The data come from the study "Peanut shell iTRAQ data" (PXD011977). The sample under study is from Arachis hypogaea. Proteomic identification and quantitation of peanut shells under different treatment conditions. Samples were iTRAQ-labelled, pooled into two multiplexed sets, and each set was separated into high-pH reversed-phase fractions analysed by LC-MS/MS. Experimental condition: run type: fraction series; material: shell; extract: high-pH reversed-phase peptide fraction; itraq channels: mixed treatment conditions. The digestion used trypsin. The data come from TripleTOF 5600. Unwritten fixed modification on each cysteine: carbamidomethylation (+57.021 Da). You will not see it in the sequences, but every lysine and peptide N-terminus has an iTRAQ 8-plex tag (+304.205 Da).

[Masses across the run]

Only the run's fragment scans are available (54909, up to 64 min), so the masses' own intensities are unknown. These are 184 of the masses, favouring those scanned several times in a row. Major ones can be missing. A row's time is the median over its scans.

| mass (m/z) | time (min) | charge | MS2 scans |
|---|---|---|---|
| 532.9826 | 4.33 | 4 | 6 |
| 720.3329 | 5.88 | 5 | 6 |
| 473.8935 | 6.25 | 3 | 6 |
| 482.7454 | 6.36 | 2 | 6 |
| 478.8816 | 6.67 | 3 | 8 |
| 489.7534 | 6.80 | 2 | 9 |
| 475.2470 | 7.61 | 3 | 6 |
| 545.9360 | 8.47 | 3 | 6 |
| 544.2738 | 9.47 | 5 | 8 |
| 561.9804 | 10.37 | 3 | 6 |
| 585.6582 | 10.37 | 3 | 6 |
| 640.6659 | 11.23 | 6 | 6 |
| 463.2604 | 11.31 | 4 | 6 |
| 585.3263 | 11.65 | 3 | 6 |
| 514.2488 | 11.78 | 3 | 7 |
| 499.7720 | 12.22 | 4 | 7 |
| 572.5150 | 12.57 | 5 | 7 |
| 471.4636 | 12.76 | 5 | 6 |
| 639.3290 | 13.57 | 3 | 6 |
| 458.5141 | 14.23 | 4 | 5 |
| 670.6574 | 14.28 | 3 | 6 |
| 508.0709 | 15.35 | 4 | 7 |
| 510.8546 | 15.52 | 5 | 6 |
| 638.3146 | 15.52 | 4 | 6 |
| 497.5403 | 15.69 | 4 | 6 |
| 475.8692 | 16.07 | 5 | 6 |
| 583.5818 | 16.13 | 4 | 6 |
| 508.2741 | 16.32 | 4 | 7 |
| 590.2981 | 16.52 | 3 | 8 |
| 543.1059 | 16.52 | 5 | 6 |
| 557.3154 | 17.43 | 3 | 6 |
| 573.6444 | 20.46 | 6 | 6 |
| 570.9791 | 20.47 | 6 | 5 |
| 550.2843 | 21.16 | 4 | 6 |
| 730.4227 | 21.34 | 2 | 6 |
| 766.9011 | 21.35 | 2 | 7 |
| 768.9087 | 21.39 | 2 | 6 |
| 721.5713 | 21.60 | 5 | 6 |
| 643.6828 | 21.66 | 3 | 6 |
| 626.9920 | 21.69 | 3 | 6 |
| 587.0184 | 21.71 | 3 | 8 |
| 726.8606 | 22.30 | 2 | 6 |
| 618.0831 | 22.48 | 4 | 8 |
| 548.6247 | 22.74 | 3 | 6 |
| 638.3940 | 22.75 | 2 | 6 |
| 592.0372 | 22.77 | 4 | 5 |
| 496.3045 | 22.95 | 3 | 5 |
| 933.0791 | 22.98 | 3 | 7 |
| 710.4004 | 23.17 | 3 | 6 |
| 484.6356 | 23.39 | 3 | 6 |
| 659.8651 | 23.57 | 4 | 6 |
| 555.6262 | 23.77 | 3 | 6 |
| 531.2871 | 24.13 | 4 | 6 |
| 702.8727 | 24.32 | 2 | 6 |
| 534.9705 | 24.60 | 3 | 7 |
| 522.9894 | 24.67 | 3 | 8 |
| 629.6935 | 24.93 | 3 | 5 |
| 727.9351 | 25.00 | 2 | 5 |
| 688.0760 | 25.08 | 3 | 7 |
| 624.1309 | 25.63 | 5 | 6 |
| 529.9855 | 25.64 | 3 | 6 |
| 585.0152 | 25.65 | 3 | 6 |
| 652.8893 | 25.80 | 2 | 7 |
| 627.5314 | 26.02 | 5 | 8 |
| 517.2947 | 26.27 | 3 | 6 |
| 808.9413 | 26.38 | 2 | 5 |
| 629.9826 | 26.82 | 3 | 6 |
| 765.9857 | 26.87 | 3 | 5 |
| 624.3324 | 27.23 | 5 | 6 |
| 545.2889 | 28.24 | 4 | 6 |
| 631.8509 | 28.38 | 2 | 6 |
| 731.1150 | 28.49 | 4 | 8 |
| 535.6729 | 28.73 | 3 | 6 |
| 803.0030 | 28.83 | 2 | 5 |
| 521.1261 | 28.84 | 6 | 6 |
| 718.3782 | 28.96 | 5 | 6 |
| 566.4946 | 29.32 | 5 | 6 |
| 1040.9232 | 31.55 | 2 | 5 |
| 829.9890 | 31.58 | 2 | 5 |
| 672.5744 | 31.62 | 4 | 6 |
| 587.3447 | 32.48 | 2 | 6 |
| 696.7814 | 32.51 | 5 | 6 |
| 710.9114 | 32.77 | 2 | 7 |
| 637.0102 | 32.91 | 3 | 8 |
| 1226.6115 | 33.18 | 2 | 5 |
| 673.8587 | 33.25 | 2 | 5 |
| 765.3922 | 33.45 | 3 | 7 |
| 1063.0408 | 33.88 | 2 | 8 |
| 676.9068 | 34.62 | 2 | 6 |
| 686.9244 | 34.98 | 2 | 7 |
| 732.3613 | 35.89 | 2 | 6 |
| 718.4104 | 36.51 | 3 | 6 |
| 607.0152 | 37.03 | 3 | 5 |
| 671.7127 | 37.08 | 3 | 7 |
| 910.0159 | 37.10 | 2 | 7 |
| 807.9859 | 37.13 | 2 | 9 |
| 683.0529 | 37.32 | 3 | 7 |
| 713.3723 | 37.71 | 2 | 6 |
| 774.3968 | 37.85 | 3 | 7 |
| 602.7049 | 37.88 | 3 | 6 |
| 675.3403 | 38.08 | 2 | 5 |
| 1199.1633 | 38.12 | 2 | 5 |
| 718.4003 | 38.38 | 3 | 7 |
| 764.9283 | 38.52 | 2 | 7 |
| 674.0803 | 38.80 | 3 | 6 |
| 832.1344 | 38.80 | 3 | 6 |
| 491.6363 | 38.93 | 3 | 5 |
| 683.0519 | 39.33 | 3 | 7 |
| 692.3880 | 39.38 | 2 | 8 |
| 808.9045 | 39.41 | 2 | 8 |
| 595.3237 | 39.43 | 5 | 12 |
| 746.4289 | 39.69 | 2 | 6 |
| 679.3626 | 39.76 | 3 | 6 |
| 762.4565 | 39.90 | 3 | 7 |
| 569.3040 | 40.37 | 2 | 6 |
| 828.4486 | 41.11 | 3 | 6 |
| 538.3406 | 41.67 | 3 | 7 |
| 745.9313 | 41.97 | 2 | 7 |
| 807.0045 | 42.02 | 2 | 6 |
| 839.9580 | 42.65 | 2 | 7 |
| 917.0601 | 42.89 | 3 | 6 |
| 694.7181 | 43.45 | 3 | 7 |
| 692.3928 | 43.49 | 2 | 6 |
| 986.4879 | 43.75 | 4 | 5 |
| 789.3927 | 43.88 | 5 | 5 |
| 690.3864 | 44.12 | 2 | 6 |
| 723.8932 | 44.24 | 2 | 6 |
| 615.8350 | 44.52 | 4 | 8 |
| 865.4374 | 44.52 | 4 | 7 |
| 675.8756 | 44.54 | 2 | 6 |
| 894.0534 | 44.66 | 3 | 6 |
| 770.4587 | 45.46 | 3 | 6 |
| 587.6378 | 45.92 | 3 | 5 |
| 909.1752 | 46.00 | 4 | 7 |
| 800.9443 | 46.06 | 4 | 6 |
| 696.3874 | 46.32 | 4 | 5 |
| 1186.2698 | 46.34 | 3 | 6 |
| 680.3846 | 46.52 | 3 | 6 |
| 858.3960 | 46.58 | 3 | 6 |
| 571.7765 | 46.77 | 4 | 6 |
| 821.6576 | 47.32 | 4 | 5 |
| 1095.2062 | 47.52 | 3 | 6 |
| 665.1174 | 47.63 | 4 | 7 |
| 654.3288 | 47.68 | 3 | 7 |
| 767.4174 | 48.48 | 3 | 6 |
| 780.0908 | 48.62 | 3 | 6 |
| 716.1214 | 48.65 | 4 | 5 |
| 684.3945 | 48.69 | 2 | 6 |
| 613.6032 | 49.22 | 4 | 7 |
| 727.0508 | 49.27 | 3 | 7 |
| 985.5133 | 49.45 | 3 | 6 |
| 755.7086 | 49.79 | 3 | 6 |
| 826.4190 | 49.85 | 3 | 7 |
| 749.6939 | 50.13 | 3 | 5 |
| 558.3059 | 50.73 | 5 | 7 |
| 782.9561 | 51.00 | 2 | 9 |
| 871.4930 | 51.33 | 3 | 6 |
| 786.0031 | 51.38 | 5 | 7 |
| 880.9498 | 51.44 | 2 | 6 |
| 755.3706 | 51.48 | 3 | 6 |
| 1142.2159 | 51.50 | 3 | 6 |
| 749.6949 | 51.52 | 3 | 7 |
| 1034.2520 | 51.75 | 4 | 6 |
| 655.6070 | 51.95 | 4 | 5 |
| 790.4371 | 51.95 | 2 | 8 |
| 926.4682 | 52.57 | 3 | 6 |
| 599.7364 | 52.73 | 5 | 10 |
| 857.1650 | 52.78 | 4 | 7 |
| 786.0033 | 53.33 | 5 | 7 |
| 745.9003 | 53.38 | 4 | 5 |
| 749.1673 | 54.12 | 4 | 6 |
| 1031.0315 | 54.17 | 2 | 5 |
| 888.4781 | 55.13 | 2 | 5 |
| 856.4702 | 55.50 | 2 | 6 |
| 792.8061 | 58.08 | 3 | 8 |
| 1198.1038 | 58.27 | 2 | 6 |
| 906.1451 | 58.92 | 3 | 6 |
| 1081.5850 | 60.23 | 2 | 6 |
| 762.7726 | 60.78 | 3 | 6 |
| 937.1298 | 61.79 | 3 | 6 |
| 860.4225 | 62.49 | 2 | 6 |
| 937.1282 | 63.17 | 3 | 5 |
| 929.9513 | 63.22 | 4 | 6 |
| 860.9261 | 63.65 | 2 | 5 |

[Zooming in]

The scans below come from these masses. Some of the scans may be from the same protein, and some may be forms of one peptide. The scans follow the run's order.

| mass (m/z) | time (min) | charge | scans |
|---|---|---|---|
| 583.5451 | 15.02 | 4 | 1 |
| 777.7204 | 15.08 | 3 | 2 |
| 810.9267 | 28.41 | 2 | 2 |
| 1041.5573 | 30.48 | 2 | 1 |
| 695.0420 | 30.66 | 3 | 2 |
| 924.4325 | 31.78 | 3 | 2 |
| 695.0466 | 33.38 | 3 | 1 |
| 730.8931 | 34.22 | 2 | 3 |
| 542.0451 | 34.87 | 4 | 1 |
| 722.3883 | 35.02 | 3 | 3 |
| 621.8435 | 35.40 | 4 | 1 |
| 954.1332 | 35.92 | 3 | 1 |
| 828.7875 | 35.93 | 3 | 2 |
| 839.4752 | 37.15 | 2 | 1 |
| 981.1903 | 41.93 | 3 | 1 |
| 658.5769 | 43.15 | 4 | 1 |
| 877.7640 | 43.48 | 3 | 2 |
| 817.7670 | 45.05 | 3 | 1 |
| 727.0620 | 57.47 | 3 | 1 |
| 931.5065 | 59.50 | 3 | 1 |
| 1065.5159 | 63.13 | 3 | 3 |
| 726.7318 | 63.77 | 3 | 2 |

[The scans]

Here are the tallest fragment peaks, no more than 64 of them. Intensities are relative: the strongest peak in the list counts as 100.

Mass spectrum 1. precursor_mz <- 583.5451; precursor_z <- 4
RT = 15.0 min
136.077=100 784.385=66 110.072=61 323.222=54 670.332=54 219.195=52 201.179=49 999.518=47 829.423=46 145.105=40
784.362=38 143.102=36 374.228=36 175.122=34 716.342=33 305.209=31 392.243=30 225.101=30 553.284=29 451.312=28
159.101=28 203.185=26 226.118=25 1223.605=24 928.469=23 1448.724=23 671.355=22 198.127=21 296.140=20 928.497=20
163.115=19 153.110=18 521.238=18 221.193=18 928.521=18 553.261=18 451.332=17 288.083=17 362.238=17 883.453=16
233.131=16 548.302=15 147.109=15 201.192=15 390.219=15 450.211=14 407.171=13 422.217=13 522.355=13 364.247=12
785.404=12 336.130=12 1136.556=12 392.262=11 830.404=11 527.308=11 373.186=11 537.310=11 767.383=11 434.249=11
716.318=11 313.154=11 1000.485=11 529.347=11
Sequence: SYDNVPQSHAVLYYSQR (prob. 99%)
From: NADH:flavin oxidoreductase/NADH oxidase N-terminal domain-containing protein (Ahy_B06g085741, A0A444YVF5)
Matched peaks: 136.077 = immonium Y; 784.385 = b4; 110.072 = immonium H; 670.332 = b3; 999.518 = y8; 829.423 = y6; 175.122 = y1; 716.342 = y5; 392.243 = b1; 553.284 = y4; 1223.605 = y10; 1448.724 = y12; 296.140 = SHA internal; 928.497 = y7; 883.453 = b5; 390.219 = y3; 450.211 = PQSH internal; 364.247 = a1; 527.308 = a2; 373.186 = y3-NH3; 537.310 = b2-H2O; 313.154 = PQS internal

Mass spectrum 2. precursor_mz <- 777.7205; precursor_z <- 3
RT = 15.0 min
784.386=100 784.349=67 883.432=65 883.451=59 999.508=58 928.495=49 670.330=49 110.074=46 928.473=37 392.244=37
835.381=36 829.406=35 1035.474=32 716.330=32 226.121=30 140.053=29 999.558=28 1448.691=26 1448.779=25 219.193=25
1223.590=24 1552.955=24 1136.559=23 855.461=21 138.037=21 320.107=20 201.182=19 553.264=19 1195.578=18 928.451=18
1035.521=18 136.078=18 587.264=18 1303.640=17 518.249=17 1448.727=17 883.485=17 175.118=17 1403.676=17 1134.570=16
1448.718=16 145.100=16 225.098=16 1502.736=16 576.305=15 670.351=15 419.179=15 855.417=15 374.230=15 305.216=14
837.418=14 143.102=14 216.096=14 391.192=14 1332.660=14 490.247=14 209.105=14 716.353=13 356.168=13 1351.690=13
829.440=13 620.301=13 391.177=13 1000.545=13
The same neutral mass as scan 1, at another charge and at about the same time. Shared peaks include that scan's b5, y1, y5, y6, y7, y8, y10 and y12.
Sequence: SYDNVPQSHAVLYYSQR (prob. 99%)
From: NADH:flavin oxidoreductase/NADH oxidase N-terminal domain-containing protein (Ahy_B06g085741, A0A444YVF5)
Matched peaks: 784.386 = b4; 883.451 = b5; 999.508 = y8; 928.495 = y7; 670.330 = b3; 110.074 = immonium H; 392.244 = b1; 829.406 = y6; 716.330 = y5; 1223.590 = y10; 1136.559 = y9; 553.264 = y4; 1195.578 = b8; 136.078 = immonium Y; 1448.727 = y12; 175.118 = y1; 1403.676 = b10; 1502.736 = b11; 1332.660 = b9; 716.353 = y12-NH3 2+; 1351.690 = y11

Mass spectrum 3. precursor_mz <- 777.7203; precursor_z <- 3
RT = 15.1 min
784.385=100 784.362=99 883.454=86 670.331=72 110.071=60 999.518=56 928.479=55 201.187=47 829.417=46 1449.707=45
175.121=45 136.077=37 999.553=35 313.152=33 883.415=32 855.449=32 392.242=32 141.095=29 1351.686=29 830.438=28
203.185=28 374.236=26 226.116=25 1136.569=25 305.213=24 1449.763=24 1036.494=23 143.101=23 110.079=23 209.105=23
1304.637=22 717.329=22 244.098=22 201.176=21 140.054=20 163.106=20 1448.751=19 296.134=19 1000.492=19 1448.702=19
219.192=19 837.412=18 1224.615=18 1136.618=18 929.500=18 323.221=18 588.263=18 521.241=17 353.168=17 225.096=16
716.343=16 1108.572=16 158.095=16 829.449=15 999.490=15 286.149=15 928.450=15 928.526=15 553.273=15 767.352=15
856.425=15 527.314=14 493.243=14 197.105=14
The same precursor as scan 2 and at about the same time. Shared peaks include that scan's y4, y5, y6, y7, y8, y9, y11 and y12.
Sequence: SYDNVPQSHAVLYYSQR (prob. 99%)
From: NADH:flavin oxidoreductase/NADH oxidase N-terminal domain-containing protein (Ahy_B06g085741, A0A444YVF5)
Matched peaks: 784.385 = b4; 883.454 = b5; 670.331 = b3; 110.071 = immonium H; 999.518 = y8; 928.479 = y7; 829.417 = y6; 175.121 = y1; 136.077 = immonium Y; 313.152 = PQS internal; 855.449 = a5; 392.242 = b1; 1351.686 = y11; 1136.569 = y9; 305.213 = cleaved tag; 1449.763 = y12 M+1; 209.105 = HA internal; 1448.751 = y12; 296.134 = SHA internal; 716.343 = y5; 1108.572 = b7; 158.095 = y1-NH3; 286.149 = y2-NH3; 553.273 = y4; 767.352 = b4-NH3; 527.314 = a2

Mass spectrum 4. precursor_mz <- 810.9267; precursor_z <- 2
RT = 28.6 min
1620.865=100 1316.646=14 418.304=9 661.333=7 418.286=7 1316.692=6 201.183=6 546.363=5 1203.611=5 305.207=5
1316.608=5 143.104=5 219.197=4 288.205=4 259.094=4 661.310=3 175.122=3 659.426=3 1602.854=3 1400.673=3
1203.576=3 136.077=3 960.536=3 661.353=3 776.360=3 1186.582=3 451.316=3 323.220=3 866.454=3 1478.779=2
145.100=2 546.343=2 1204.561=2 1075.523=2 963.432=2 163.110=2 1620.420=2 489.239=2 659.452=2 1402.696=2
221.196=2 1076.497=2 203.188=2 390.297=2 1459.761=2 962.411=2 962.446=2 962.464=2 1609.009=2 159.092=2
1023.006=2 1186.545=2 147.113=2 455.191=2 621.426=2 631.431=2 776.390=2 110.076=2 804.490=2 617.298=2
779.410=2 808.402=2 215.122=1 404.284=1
Sequence: LQIWDTAGQER (prob. 50%); else LQLWDTAGQER (prob. 50%)
The I/L forms fit the peaks equally well.
From: Ras-related protein Rab7 (Ahy_A07g035576, A0A445CE48)
Matched peaks for the first candidate: 418.304 = b1; 661.333 = y6; 546.363 = b2; 175.122 = y1; 1203.576 = y10; 960.536 = b5; 776.360 = y7; 1075.523 = y9; 489.239 = y4; 659.452 = b3; 390.297 = a1; 962.446 = y8; 159.092 = immonium W; 1186.545 = y10-NH3

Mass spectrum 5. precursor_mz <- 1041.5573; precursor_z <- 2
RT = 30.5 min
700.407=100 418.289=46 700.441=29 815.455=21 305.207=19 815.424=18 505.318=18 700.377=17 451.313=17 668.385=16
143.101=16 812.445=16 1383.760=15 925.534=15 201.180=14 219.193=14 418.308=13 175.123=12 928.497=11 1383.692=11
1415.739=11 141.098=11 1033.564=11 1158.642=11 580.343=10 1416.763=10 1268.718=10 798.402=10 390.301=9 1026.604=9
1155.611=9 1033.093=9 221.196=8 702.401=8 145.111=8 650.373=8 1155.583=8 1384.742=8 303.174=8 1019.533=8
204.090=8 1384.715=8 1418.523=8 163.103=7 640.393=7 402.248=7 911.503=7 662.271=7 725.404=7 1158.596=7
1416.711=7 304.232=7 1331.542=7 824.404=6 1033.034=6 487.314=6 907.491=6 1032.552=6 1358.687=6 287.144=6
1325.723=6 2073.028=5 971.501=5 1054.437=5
Sequence: LSYGSITELNGIQVQR (prob. 90%)
From: Uncharacterized protein (Ahy_B03g061733, A0A444ZRP5)
Matched peaks: 700.407 = y6; 418.289 = b1; 505.318 = b2; 668.385 = b3; 812.445 = b5; 925.534 = b6; 1268.718 = b9; 390.301 = a1; 1155.611 = b8; 650.373 = b3-H2O; 303.174 = y2; 640.393 = a3; 402.248 = y3; 725.404 = b4; 824.404 = y15-NH3 2+; 487.314 = b2-H2O; 1032.552 = precursor-H2O 2+

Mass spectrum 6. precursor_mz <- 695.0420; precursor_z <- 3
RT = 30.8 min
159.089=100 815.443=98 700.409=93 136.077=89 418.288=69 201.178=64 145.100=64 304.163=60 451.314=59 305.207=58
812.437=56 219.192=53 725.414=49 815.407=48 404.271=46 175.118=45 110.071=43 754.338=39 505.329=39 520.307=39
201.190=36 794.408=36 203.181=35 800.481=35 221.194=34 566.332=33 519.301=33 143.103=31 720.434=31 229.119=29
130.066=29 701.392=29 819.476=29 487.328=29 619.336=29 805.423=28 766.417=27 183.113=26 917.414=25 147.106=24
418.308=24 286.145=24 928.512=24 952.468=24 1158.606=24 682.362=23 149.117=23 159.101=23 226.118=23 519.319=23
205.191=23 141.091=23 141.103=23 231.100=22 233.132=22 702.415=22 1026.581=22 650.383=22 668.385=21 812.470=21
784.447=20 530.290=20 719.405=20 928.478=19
Relative to scan 5, the neutral mass is about 1.00 Da heavier. Shared peaks include that scan's b2, b3, b4, b5 and y6.
Sequence: LSYGSITELN[Deamidated]GIQVQR (prob. 95%)
From: Uncharacterized protein (Ahy_B03g061733, A0A444ZRP5)
Matched peaks: 815.443 = y7; 700.409 = y6; 136.077 = immonium Y; 812.437 = b5; 725.414 = b4; 175.118 = y1; 505.329 = b2; 928.512 = y8; 1158.606 = y10; 1026.581 = b7; 650.383 = b3-H2O; 668.385 = b3; 784.447 = a5

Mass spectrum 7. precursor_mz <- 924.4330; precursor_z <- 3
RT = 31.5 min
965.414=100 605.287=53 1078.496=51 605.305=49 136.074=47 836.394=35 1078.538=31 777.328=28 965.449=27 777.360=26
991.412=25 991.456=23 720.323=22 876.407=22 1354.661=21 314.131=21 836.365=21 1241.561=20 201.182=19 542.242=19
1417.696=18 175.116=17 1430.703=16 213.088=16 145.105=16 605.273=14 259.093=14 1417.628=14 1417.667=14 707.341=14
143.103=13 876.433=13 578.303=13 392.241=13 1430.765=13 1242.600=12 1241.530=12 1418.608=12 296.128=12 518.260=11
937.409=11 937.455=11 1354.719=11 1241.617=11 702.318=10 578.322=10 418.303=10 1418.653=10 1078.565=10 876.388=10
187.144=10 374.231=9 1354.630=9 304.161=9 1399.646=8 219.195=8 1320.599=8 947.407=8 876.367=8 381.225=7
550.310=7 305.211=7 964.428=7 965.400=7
Sequence: SGEEEELYLPDTIDVGN[Deamidated]SSQQR (prob. 95%)
From: Ras-related protein Rab7 (Ahy_A07g035576, A0A445CE48)
Matched peaks: 605.305 = y5; 136.074 = immonium Y; 836.394 = b5; 1078.538 = b7; 965.449 = b6; 777.360 = y7; 991.456 = y9; 720.323 = y6; 876.407 = y8; 1354.661 = b9; 314.131 = PDT internal; 1241.561 = b8; 542.242 = PDTID internal; 175.116 = y1; 1417.667 = y13; 707.341 = b4; 578.303 = b3; 392.241 = b1; 518.260 = y4; 702.318 = y6-H2O; 1399.646 = y13-H2O; 1320.599 = y12; 947.407 = b6-H2O; 550.310 = a3; 305.211 = cleaved tag

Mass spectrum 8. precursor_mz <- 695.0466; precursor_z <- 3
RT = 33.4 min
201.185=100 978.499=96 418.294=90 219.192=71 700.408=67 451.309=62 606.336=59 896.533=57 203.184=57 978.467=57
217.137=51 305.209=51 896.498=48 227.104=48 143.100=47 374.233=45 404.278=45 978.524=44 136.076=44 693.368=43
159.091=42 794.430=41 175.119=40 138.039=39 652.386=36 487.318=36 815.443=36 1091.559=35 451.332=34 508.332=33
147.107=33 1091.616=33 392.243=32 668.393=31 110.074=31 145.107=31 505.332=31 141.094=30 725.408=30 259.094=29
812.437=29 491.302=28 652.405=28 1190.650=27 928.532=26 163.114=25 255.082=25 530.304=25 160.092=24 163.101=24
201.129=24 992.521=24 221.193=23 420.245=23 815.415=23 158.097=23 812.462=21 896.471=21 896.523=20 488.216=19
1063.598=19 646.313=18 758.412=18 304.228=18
The same precursor as scan 6, but 3 min later. The peaks in common include scan 6's b2, b3, b4, b5, y1, y6, y7 and y8.
Sequence: LSYGSITELN[Deamidated]GIQVQR (prob. 98%)
From: Uncharacterized protein (Ahy_B03g061733, A0A444ZRP5)
Matched peaks: 418.294 = b1; 700.408 = y6; 136.076 = immonium Y; 794.430 = b5-H2O; 175.119 = y1; 487.318 = b2-H2O; 815.443 = y7; 668.393 = b3; 505.332 = b2; 725.408 = b4; 812.437 = b5; 928.532 = y8; 530.304 = y4

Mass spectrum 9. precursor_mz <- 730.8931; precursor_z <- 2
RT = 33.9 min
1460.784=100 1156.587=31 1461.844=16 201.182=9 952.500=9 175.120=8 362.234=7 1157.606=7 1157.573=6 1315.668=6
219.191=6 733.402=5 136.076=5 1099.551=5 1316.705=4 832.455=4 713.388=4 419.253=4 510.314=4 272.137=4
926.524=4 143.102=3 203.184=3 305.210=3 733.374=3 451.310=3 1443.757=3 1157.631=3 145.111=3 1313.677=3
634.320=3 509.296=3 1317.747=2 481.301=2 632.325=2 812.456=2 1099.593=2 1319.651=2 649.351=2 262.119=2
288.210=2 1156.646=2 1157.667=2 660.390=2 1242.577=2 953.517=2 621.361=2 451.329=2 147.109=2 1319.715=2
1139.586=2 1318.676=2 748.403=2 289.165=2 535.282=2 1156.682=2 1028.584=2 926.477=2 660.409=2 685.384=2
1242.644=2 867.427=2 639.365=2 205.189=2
Sequence: GFGFVNFVNR (prob. 99%)
From: Eukaryotic translation initiation factor 3 subunit G (Ahy_A03g011034, A0A445DPD6)
Matched peaks: 1460.784 = precursor; 952.500 = y8; 175.120 = y1; 362.234 = b1; 1099.551 = y9; 713.388 = b4; 272.137 = y2-NH3; 305.210 = cleaved tag; 509.296 = b2; 481.301 = a2; 632.325 = y5-NH3; 812.456 = b5; 649.351 = y5; 748.403 = y6; 289.165 = y2

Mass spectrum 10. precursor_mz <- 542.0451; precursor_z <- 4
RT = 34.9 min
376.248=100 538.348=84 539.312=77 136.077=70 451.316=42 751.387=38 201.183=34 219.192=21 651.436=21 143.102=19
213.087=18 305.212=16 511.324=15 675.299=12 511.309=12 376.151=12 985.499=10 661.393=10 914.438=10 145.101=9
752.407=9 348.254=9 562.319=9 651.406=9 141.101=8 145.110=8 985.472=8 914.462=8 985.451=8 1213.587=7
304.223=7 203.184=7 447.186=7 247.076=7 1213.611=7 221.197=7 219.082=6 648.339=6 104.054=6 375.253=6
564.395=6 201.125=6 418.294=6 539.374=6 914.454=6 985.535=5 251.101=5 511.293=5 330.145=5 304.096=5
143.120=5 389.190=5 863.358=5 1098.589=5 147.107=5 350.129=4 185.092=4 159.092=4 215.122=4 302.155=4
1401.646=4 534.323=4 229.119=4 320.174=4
Sequence: AYPDYALDMGIISK (prob. 99%)
From: Carboxypeptidase (Ahy_A02g007846, A0A445EDI6)
Matched peaks: 376.248 = b1; 538.348 = y2; 539.312 = b2; 136.077 = immonium Y; 451.316 = y1; 751.387 = b4; 651.436 = y3; 213.087 = PD internal; 305.212 = cleaved tag; 511.324 = a2; 675.299 = PDYALD internal; 376.151 = YPD internal; 985.499 = b6; 348.254 = a1; 447.186 = PDYA internal; 247.076 = DM internal; 1213.611 = b8; 104.054 = immonium M; 914.454 = b5; 304.096 = DMG internal; 1098.589 = b7; 185.092 = PD-CO internal; 1401.646 = b10; 229.119 = LD internal

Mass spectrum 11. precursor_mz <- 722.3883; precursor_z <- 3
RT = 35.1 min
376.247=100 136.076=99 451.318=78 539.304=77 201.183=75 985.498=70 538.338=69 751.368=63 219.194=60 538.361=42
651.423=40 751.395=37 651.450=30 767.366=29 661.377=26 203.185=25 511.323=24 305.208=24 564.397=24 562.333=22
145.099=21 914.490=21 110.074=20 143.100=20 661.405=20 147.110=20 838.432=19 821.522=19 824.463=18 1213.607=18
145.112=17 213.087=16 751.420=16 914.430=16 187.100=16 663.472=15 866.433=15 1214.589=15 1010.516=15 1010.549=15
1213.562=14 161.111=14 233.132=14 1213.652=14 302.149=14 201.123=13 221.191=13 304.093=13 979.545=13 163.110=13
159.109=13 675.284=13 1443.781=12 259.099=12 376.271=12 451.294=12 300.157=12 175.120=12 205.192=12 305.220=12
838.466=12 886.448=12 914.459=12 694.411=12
Same neutral mass as scan 10, at another charge and at about the same time. The peaks in common include that scan's b1, b2, b4, b5, b6, b8, y1 and y3.
Sequence: AYPDYALDMGIISK (prob. 99%)
From: Carboxypeptidase (Ahy_A02g007846, A0A445EDI6)
Matched peaks: 376.247 = b1; 136.076 = immonium Y; 451.318 = y1; 539.304 = b2; 985.498 = b6; 651.423 = y3; 751.395 = b4; 511.323 = a2; 1213.607 = b8; 300.157 = ALD internal; 914.459 = b5

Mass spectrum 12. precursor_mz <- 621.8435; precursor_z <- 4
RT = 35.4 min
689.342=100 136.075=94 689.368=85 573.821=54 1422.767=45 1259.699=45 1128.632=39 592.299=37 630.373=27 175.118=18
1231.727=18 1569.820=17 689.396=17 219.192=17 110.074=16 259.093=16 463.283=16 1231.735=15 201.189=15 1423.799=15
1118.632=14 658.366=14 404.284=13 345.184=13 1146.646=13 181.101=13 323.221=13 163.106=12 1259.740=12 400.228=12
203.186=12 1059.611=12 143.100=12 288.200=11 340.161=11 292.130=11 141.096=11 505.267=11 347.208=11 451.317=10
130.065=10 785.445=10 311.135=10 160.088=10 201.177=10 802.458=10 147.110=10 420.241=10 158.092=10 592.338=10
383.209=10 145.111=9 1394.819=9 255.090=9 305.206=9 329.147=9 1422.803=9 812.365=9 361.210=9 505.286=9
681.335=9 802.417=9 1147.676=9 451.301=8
Sequence: VDRPVSTSIYFLLPSGSVSR (prob. 99%)
From: DUF985 domain-containing protein (Ahy_B04g068900, A0A444ZB05)
Matched peaks: 136.075 = immonium Y; 689.368 = y7; 573.821 = b8 2+; 1128.632 = b8-H2O; 592.299 = y6; 630.373 = b9 2+; 175.118 = y1; 1231.735 = a9; 1423.799 = b10 M+1; 404.284 = b1; 345.184 = y7 2+; 1146.646 = b8; 1259.740 = b9; 1059.611 = b7; 505.267 = y5; 785.445 = b11 2+; 158.092 = y1-NH3; 329.147 = PSGS internal; 1422.803 = b10

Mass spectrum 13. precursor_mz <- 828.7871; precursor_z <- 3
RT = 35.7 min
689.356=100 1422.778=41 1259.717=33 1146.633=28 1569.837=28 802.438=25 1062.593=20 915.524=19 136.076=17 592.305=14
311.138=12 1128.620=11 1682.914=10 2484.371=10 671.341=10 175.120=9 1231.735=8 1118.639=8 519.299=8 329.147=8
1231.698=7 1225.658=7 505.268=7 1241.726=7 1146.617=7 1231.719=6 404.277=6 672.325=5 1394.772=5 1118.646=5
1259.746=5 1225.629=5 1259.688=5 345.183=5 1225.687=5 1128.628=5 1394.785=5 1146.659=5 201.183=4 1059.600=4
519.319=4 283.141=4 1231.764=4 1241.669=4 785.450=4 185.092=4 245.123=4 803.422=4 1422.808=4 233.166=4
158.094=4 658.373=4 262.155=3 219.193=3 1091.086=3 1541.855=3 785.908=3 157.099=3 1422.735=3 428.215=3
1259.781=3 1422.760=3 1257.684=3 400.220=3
Same neutral mass as scan 12, at another charge and at about the same time. The peaks in common include scan 12's b8, b9, b10, y1, y5, y6, y7 and y7 2+.
Sequence: VDRPVSTSIYFLLPSGSVSR (prob. 99%)
From: DUF985 domain-containing protein (Ahy_B04g068900, A0A444ZB05)
Matched peaks: 689.356 = y7; 1422.778 = b10; 1259.717 = b9; 1146.633 = b8; 1569.837 = b11; 802.438 = y8; 1062.593 = y10; 915.524 = y9; 136.076 = immonium Y; 592.305 = y6; 311.138 = YF internal; 1682.914 = b12; 2484.371 = precursor; 671.341 = y7-H2O; 175.120 = y1; 1118.639 = a8; 519.299 = b2; 1225.658 = y11; 505.268 = y5; 1241.726 = b9-H2O; 1146.617 = b19-H2O 2+; 1231.719 = a9; 404.277 = b1; 672.325 = y7-NH3; 345.183 = y7 2+; 1128.628 = b8-H2O; 1394.785 = a10; 1059.600 = b7; 283.141 = YF-CO internal; 185.092 = PS internal; 245.123 = y2-NH3; 158.094 = y1-NH3; 658.373 = b3-NH3; 262.155 = y2; 1541.855 = a11

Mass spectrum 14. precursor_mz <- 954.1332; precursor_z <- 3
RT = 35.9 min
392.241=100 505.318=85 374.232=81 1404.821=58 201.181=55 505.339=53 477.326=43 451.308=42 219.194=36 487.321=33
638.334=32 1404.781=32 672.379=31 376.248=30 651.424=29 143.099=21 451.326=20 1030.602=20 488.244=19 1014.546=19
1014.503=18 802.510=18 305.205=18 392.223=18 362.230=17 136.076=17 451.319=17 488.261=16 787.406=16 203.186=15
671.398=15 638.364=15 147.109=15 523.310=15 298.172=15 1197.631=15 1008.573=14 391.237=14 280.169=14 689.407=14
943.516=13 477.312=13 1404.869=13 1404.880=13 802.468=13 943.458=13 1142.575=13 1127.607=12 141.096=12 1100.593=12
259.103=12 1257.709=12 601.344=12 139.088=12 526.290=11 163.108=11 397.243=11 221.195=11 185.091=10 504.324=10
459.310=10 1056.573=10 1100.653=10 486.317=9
Sequence: AFN[Deamidated]GTFIAAGGYDQQGGIDAIAQNR (prob. 90%)
From: NADH:flavin oxidoreductase/NADH oxidase N-terminal domain-containing protein (Ahy_B06g085741, A0A444YVF5)
Matched peaks: 638.334 = b3; 672.379 = y6; 376.248 = b1; 1014.546 = y10; 136.076 = immonium Y; 488.261 = y4; 787.406 = y7; 523.310 = b2; 1142.575 = y11; 1127.607 = b8; 601.344 = y5; 1056.573 = b7

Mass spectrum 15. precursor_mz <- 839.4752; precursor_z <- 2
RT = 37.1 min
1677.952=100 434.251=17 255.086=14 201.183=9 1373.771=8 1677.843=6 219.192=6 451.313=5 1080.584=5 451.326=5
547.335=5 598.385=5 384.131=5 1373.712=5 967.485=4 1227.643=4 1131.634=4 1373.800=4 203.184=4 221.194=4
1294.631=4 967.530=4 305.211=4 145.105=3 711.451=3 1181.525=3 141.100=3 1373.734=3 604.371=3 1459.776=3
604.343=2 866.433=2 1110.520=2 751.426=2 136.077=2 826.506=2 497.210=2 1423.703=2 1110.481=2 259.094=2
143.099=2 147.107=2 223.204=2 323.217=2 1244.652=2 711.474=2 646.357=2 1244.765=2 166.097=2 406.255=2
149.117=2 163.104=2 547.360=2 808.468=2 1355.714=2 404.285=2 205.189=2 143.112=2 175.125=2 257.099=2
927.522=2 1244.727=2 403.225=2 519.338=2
Sequence: ELGFTDIFK (prob. 99%)
From: Damage-control phosphatase ARMT1-like metal-binding domain-containing protein (Ahy_B05g074163, A0A444YYF0)
Matched peaks: 1677.952 = precursor; 434.251 = b1; 451.313 = y1; 1080.584 = b7; 547.335 = b2; 598.385 = y2; 967.485 = b6; 1227.643 = b8; 1131.634 = y7; 305.211 = cleaved tag; 604.371 = b3; 751.426 = b4; 826.506 = y4; 711.474 = y3; 406.255 = a1; 1244.727 = y8; 519.338 = a2

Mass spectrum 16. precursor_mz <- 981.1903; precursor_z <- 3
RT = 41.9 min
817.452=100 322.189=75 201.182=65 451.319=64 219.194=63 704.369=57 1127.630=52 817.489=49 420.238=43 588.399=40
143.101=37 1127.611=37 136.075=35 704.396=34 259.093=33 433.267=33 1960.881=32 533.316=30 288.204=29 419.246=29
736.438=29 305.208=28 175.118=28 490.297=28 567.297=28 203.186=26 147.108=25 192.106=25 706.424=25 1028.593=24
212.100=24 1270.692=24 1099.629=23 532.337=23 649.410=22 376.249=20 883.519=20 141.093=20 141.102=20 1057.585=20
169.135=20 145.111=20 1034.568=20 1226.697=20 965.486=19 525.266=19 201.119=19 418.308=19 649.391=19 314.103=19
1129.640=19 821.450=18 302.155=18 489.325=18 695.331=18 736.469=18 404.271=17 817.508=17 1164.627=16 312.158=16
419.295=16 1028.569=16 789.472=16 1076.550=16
Sequence: QGVDLPNVVDESLNVSSFSPTK via the M+1 peak (prob. 98%)
From: PWWP domain-containing protein (Ahy_B09g098359, A0A444XR19)
Matched peaks: 451.319 = y1; 1127.630 = b8; 704.396 = b4; 433.267 = b1; 736.438 = y4; 490.297 = b2; 1270.692 = y9; 649.410 = y3; 883.519 = y5; 1057.585 = y7; 1226.697 = b9; 1028.569 = b7

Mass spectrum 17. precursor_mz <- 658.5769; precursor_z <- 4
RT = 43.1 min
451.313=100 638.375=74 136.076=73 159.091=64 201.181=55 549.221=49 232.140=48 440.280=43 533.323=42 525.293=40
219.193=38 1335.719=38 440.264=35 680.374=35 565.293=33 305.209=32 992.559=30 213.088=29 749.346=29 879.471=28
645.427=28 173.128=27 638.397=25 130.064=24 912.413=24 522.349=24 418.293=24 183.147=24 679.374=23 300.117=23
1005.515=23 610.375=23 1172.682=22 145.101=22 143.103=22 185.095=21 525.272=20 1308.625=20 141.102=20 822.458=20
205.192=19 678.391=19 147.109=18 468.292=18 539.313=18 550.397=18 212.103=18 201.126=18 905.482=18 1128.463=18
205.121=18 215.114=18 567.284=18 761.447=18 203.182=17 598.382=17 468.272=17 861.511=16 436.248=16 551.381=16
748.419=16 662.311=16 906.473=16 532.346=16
Sequence: YGLPSGLLPDSVTDYSLSDDGR (prob. 99%)
From: Uncharacterized protein (Ahy_B03g061733, A0A444ZRP5)
Matched peaks: 638.375 = b3; 136.076 = immonium Y; 549.221 = y5; 232.140 = y2; 440.280 = a1; 525.293 = b2; 305.209 = cleaved tag; 992.559 = b7; 749.346 = y7; 879.471 = b6; 912.413 = y8; 300.117 = PDS internal; 610.375 = a3; 822.458 = b5; 1128.463 = y10; 215.114 = y2-NH3; 468.272 = b1; 662.311 = y6

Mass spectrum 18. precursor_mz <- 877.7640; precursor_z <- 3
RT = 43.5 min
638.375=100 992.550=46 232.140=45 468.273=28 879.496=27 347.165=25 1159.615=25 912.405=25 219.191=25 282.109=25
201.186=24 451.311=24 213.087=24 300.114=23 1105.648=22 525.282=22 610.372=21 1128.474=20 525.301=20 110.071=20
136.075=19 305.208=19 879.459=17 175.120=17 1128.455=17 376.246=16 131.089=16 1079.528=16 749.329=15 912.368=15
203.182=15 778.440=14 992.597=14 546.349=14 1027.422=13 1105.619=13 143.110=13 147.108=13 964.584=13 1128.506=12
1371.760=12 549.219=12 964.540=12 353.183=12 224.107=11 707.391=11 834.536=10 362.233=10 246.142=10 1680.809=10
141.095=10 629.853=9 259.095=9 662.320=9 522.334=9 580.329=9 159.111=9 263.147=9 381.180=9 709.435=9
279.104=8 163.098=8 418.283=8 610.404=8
The same neutral mass as scan 17, in a different charge state and at about the same time. Recurring here: scan 17's b3, b7, y2, y5, y6, y7, y8 and y10.
Sequence: YGLPSGLLPDSVTDYSLSDDGR (prob. 99%)
From: Uncharacterized protein (Ahy_B03g061733, A0A444ZRP5)
Matched peaks: 638.375 = b3; 992.550 = b7; 232.140 = y2; 468.273 = b1; 879.496 = b6; 347.165 = y3; 912.405 = y8; 1105.648 = b8; 610.372 = a3; 1128.474 = y10; 525.301 = b2; 136.075 = immonium Y; 175.120 = y1; 749.329 = y7; 1027.422 = y9; 549.219 = y5; 662.320 = y6

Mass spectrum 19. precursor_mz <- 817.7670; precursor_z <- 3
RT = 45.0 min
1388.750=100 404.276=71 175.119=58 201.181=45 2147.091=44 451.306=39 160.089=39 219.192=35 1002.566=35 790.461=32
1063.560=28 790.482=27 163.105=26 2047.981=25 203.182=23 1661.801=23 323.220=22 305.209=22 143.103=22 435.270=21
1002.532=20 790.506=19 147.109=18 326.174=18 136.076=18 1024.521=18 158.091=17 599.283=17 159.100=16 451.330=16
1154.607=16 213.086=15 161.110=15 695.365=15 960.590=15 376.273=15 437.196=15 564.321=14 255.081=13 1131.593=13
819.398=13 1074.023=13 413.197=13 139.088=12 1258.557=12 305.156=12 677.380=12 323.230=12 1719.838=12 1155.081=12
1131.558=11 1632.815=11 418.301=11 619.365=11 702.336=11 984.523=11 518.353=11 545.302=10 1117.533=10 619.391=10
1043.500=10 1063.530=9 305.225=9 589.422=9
Sequence: VTNLSEDTREPDLLELFR (prob. 99%)
From: Eukaryotic translation initiation factor 3 subunit G (Ahy_A03g011034, A0A445DPD6)
Matched peaks: 1388.750 = y11; 404.276 = b1; 175.119 = y1; 1002.566 = y8; 1063.560 = b7; 790.482 = y6; 1661.801 = b12; 305.209 = cleaved tag; 435.270 = y3; 1024.521 = y17 2+; 158.091 = y1-NH3; 564.321 = y4; 1131.593 = y9; 305.156 = y2-NH3; 1719.838 = y14; 1632.815 = y13; 619.365 = b3

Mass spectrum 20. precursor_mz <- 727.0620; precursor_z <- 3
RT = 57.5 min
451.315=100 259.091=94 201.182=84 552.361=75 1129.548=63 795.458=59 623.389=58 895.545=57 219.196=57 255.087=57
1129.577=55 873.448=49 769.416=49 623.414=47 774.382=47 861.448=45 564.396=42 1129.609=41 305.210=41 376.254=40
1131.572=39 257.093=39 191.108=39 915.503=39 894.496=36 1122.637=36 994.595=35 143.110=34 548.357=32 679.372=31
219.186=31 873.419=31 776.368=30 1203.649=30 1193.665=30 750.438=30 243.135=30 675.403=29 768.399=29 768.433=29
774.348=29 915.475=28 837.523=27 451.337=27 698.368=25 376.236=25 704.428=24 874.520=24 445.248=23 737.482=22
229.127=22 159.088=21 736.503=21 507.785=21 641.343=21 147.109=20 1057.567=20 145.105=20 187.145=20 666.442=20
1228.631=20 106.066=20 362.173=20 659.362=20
Sequence: FTLEVVEAIVN[Deamidated]EIGANR (prob. 55%)
From: NADH:flavin oxidoreductase/NADH oxidase N-terminal domain-containing protein (Ahy_B06g085741, A0A444YVF5), if the peptide is right
Matched peaks: 795.458 = b4; 873.448 = y8; 774.382 = y7; 1122.637 = b7; 1193.665 = b8; 641.343 = y6-H2O; 1057.567 = y10

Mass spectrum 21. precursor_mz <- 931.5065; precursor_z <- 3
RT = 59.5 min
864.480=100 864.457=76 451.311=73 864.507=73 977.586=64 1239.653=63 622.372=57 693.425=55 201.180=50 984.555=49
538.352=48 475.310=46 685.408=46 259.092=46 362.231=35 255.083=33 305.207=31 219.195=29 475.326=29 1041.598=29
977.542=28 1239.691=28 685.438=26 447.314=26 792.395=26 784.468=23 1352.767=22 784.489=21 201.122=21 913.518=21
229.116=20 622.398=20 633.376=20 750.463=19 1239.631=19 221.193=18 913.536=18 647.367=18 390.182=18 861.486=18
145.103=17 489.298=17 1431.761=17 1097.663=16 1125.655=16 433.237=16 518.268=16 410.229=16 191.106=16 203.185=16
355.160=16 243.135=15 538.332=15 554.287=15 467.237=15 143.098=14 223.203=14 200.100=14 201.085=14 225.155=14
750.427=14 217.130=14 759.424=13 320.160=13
Sequence: GIFAGNIFDLGSAQLAEVFSK (prob. 99%)
From: Damage-control phosphatase ARMT1-like metal-binding domain-containing protein (Ahy_B05g074163, A0A444YYF0)
Matched peaks: 864.480 = b6; 451.311 = y1; 977.586 = b7; 1239.653 = b9; 693.425 = b4; 984.555 = y6; 538.352 = y2; 475.310 = b2; 685.408 = y3; 362.231 = b1; 1352.767 = b10; 784.489 = y4; 622.398 = b3; 913.536 = y5; 1097.663 = y7

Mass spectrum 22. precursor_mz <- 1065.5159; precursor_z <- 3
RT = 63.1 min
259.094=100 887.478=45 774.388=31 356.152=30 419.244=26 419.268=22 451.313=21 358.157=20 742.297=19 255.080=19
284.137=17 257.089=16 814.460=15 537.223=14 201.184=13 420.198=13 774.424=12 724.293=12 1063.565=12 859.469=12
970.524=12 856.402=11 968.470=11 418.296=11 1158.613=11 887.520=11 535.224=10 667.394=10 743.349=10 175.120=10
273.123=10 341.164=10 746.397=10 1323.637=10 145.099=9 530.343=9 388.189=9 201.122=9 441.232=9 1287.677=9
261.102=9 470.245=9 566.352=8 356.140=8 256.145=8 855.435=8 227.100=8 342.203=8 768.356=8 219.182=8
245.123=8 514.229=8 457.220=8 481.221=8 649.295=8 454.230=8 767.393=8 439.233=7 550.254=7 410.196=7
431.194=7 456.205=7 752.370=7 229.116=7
Sequence: no confident match

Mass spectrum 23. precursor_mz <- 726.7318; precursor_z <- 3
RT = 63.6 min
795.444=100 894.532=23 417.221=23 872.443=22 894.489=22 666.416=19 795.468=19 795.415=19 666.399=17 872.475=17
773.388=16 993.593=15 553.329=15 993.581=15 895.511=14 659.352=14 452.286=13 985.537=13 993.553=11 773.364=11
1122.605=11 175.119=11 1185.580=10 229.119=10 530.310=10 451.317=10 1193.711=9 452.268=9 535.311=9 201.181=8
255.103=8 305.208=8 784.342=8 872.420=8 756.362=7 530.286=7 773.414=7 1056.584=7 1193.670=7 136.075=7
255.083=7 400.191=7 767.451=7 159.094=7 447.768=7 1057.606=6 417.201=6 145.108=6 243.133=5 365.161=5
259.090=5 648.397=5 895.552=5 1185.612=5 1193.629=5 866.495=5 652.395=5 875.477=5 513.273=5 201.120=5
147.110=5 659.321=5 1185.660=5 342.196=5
Sequence: FTLEVVEAIVNEIGANR (prob. 99%)
From: NADH:flavin oxidoreductase/NADH oxidase N-terminal domain-containing protein (Ahy_B06g085741, A0A444YVF5)
Matched peaks: 795.444 = b4; 894.532 = b5; 417.221 = y4; 872.443 = y8; 666.416 = b3; 773.388 = y7; 993.593 = b6; 553.329 = b2; 659.352 = y6; 452.286 = b1; 985.537 = y9; 175.119 = y1; 229.119 = EV internal; 530.310 = y5; 535.311 = b2-H2O; 756.362 = y7-NH3; 1056.584 = y10; 1193.670 = b8; 400.191 = y4-NH3; 243.133 = LE internal; 648.397 = b3-H2O; 1185.612 = y11; 513.273 = y5-NH3

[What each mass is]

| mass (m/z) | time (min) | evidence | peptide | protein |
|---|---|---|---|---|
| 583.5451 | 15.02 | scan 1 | SYDNVPQSHAVLYYSQR | NADH:flavin oxidoreductase/NADH oxidase N-terminal domain-containing protein (A0A444YVF5) |
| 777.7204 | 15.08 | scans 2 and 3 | SYDNVPQSHAVLYYSQR | NADH:flavin oxidoreductase/NADH oxidase N-terminal domain-containing protein (A0A444YVF5) |
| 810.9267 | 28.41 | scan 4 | LQIWDTAGQER (I or L uncertain) | Ras-related protein Rab7 (A0A445CE48) |
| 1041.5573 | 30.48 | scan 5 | LSYGSITELNGIQVQR | Uncharacterized protein (A0A444ZRP5) |
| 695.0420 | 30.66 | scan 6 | LSYGSITELN[Deamidated]GIQVQR | Uncharacterized protein (A0A444ZRP5) |
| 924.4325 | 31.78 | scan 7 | SGEEEELYLPDTIDVGN[Deamidated]SSQQR | Ras-related protein Rab7 (A0A445CE48) |
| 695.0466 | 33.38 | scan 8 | LSYGSITELN[Deamidated]GIQVQR | Uncharacterized protein (A0A444ZRP5) |
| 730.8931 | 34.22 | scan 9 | GFGFVNFVNR | Eukaryotic translation initiation factor 3 subunit G (A0A445DPD6) |
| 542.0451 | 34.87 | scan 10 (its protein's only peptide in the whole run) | AYPDYALDMGIISK | Carboxypeptidase (A0A445EDI6) (rests on one peptide) |
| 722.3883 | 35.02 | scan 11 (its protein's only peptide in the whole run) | AYPDYALDMGIISK | Carboxypeptidase (A0A445EDI6) (rests on one peptide) |
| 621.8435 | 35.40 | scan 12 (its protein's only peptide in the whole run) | VDRPVSTSIYFLLPSGSVSR | DUF985 domain-containing protein (A0A444ZB05) (rests on one peptide) |
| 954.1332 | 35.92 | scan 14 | AFN[Deamidated]GTFIAAGGYDQQGGIDAIAQNR | NADH:flavin oxidoreductase/NADH oxidase N-terminal domain-containing protein (A0A444YVF5) |
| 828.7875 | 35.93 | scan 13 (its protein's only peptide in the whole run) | VDRPVSTSIYFLLPSGSVSR | DUF985 domain-containing protein (A0A444ZB05) (rests on one peptide) |
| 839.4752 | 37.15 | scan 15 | ELGFTDIFK | Damage-control phosphatase ARMT1-like metal-binding domain-containing protein (A0A444YYF0) |
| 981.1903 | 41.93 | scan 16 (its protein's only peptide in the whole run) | QGVDLPNVVDESLNVSSFSPTK via the M+1 peak | PWWP domain-containing protein (A0A444XR19) (rests on one peptide) |
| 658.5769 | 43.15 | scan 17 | YGLPSGLLPDSVTDYSLSDDGR | Uncharacterized protein (A0A444ZRP5) |
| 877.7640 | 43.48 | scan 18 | YGLPSGLLPDSVTDYSLSDDGR | Uncharacterized protein (A0A444ZRP5) |
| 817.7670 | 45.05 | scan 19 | VTNLSEDTREPDLLELFR | Eukaryotic translation initiation factor 3 subunit G (A0A445DPD6) |
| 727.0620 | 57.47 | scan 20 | FTLEVVEAIVN[Deamidated]EIGANR (uncertain) | NADH:flavin oxidoreductase/NADH oxidase N-terminal domain-containing protein (A0A444YVF5), if the peptide is right |
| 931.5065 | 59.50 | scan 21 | GIFAGNIFDLGSAQLAEVFSK | Damage-control phosphatase ARMT1-like metal-binding domain-containing protein (A0A444YYF0) |
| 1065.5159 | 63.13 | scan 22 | not assigned | - |
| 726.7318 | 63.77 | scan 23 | FTLEVVEAIVNEIGANR | NADH:flavin oxidoreductase/NADH oxidase N-terminal domain-containing protein (A0A444YVF5) |

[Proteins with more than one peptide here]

- Scans 1, 2, 3, 14 and 23: 3 peptides of NADH:flavin oxidoreductase/NADH oxidase N-terminal domain-containing protein (Ahy_B06g085741, A0A444YVF5). These scans cover residues 34-50, 211-227 and 292-316 of its 367 residues. Scan 20 may belong here too.
- Scans 4 and 7: 2 peptides of Ras-related protein Rab7 (Ahy_A07g035576, A0A445CE48). These scans cover residues 71-81 and 202-223 of its 229 residues.
- Scans 5, 6, 8, 17 and 18: 2 peptides of Uncharacterized protein (Ahy_B03g061733, A0A444ZRP5). These scans cover residues 42-63 and 90-105 of its 207 residues.
- Scans 9 and 19: 2 peptides of Eukaryotic translation initiation factor 3 subunit G (Ahy_A03g011034, A0A445DPD6). These scans cover residues 221-238 and 259-268 of its 298 residues.
- Scans 15 and 21: 2 peptides of Damage-control phosphatase ARMT1-like metal-binding domain-containing protein (Ahy_B05g074163, A0A444YYF0). These scans cover residues 113-121 and 158-178 of its 391 residues.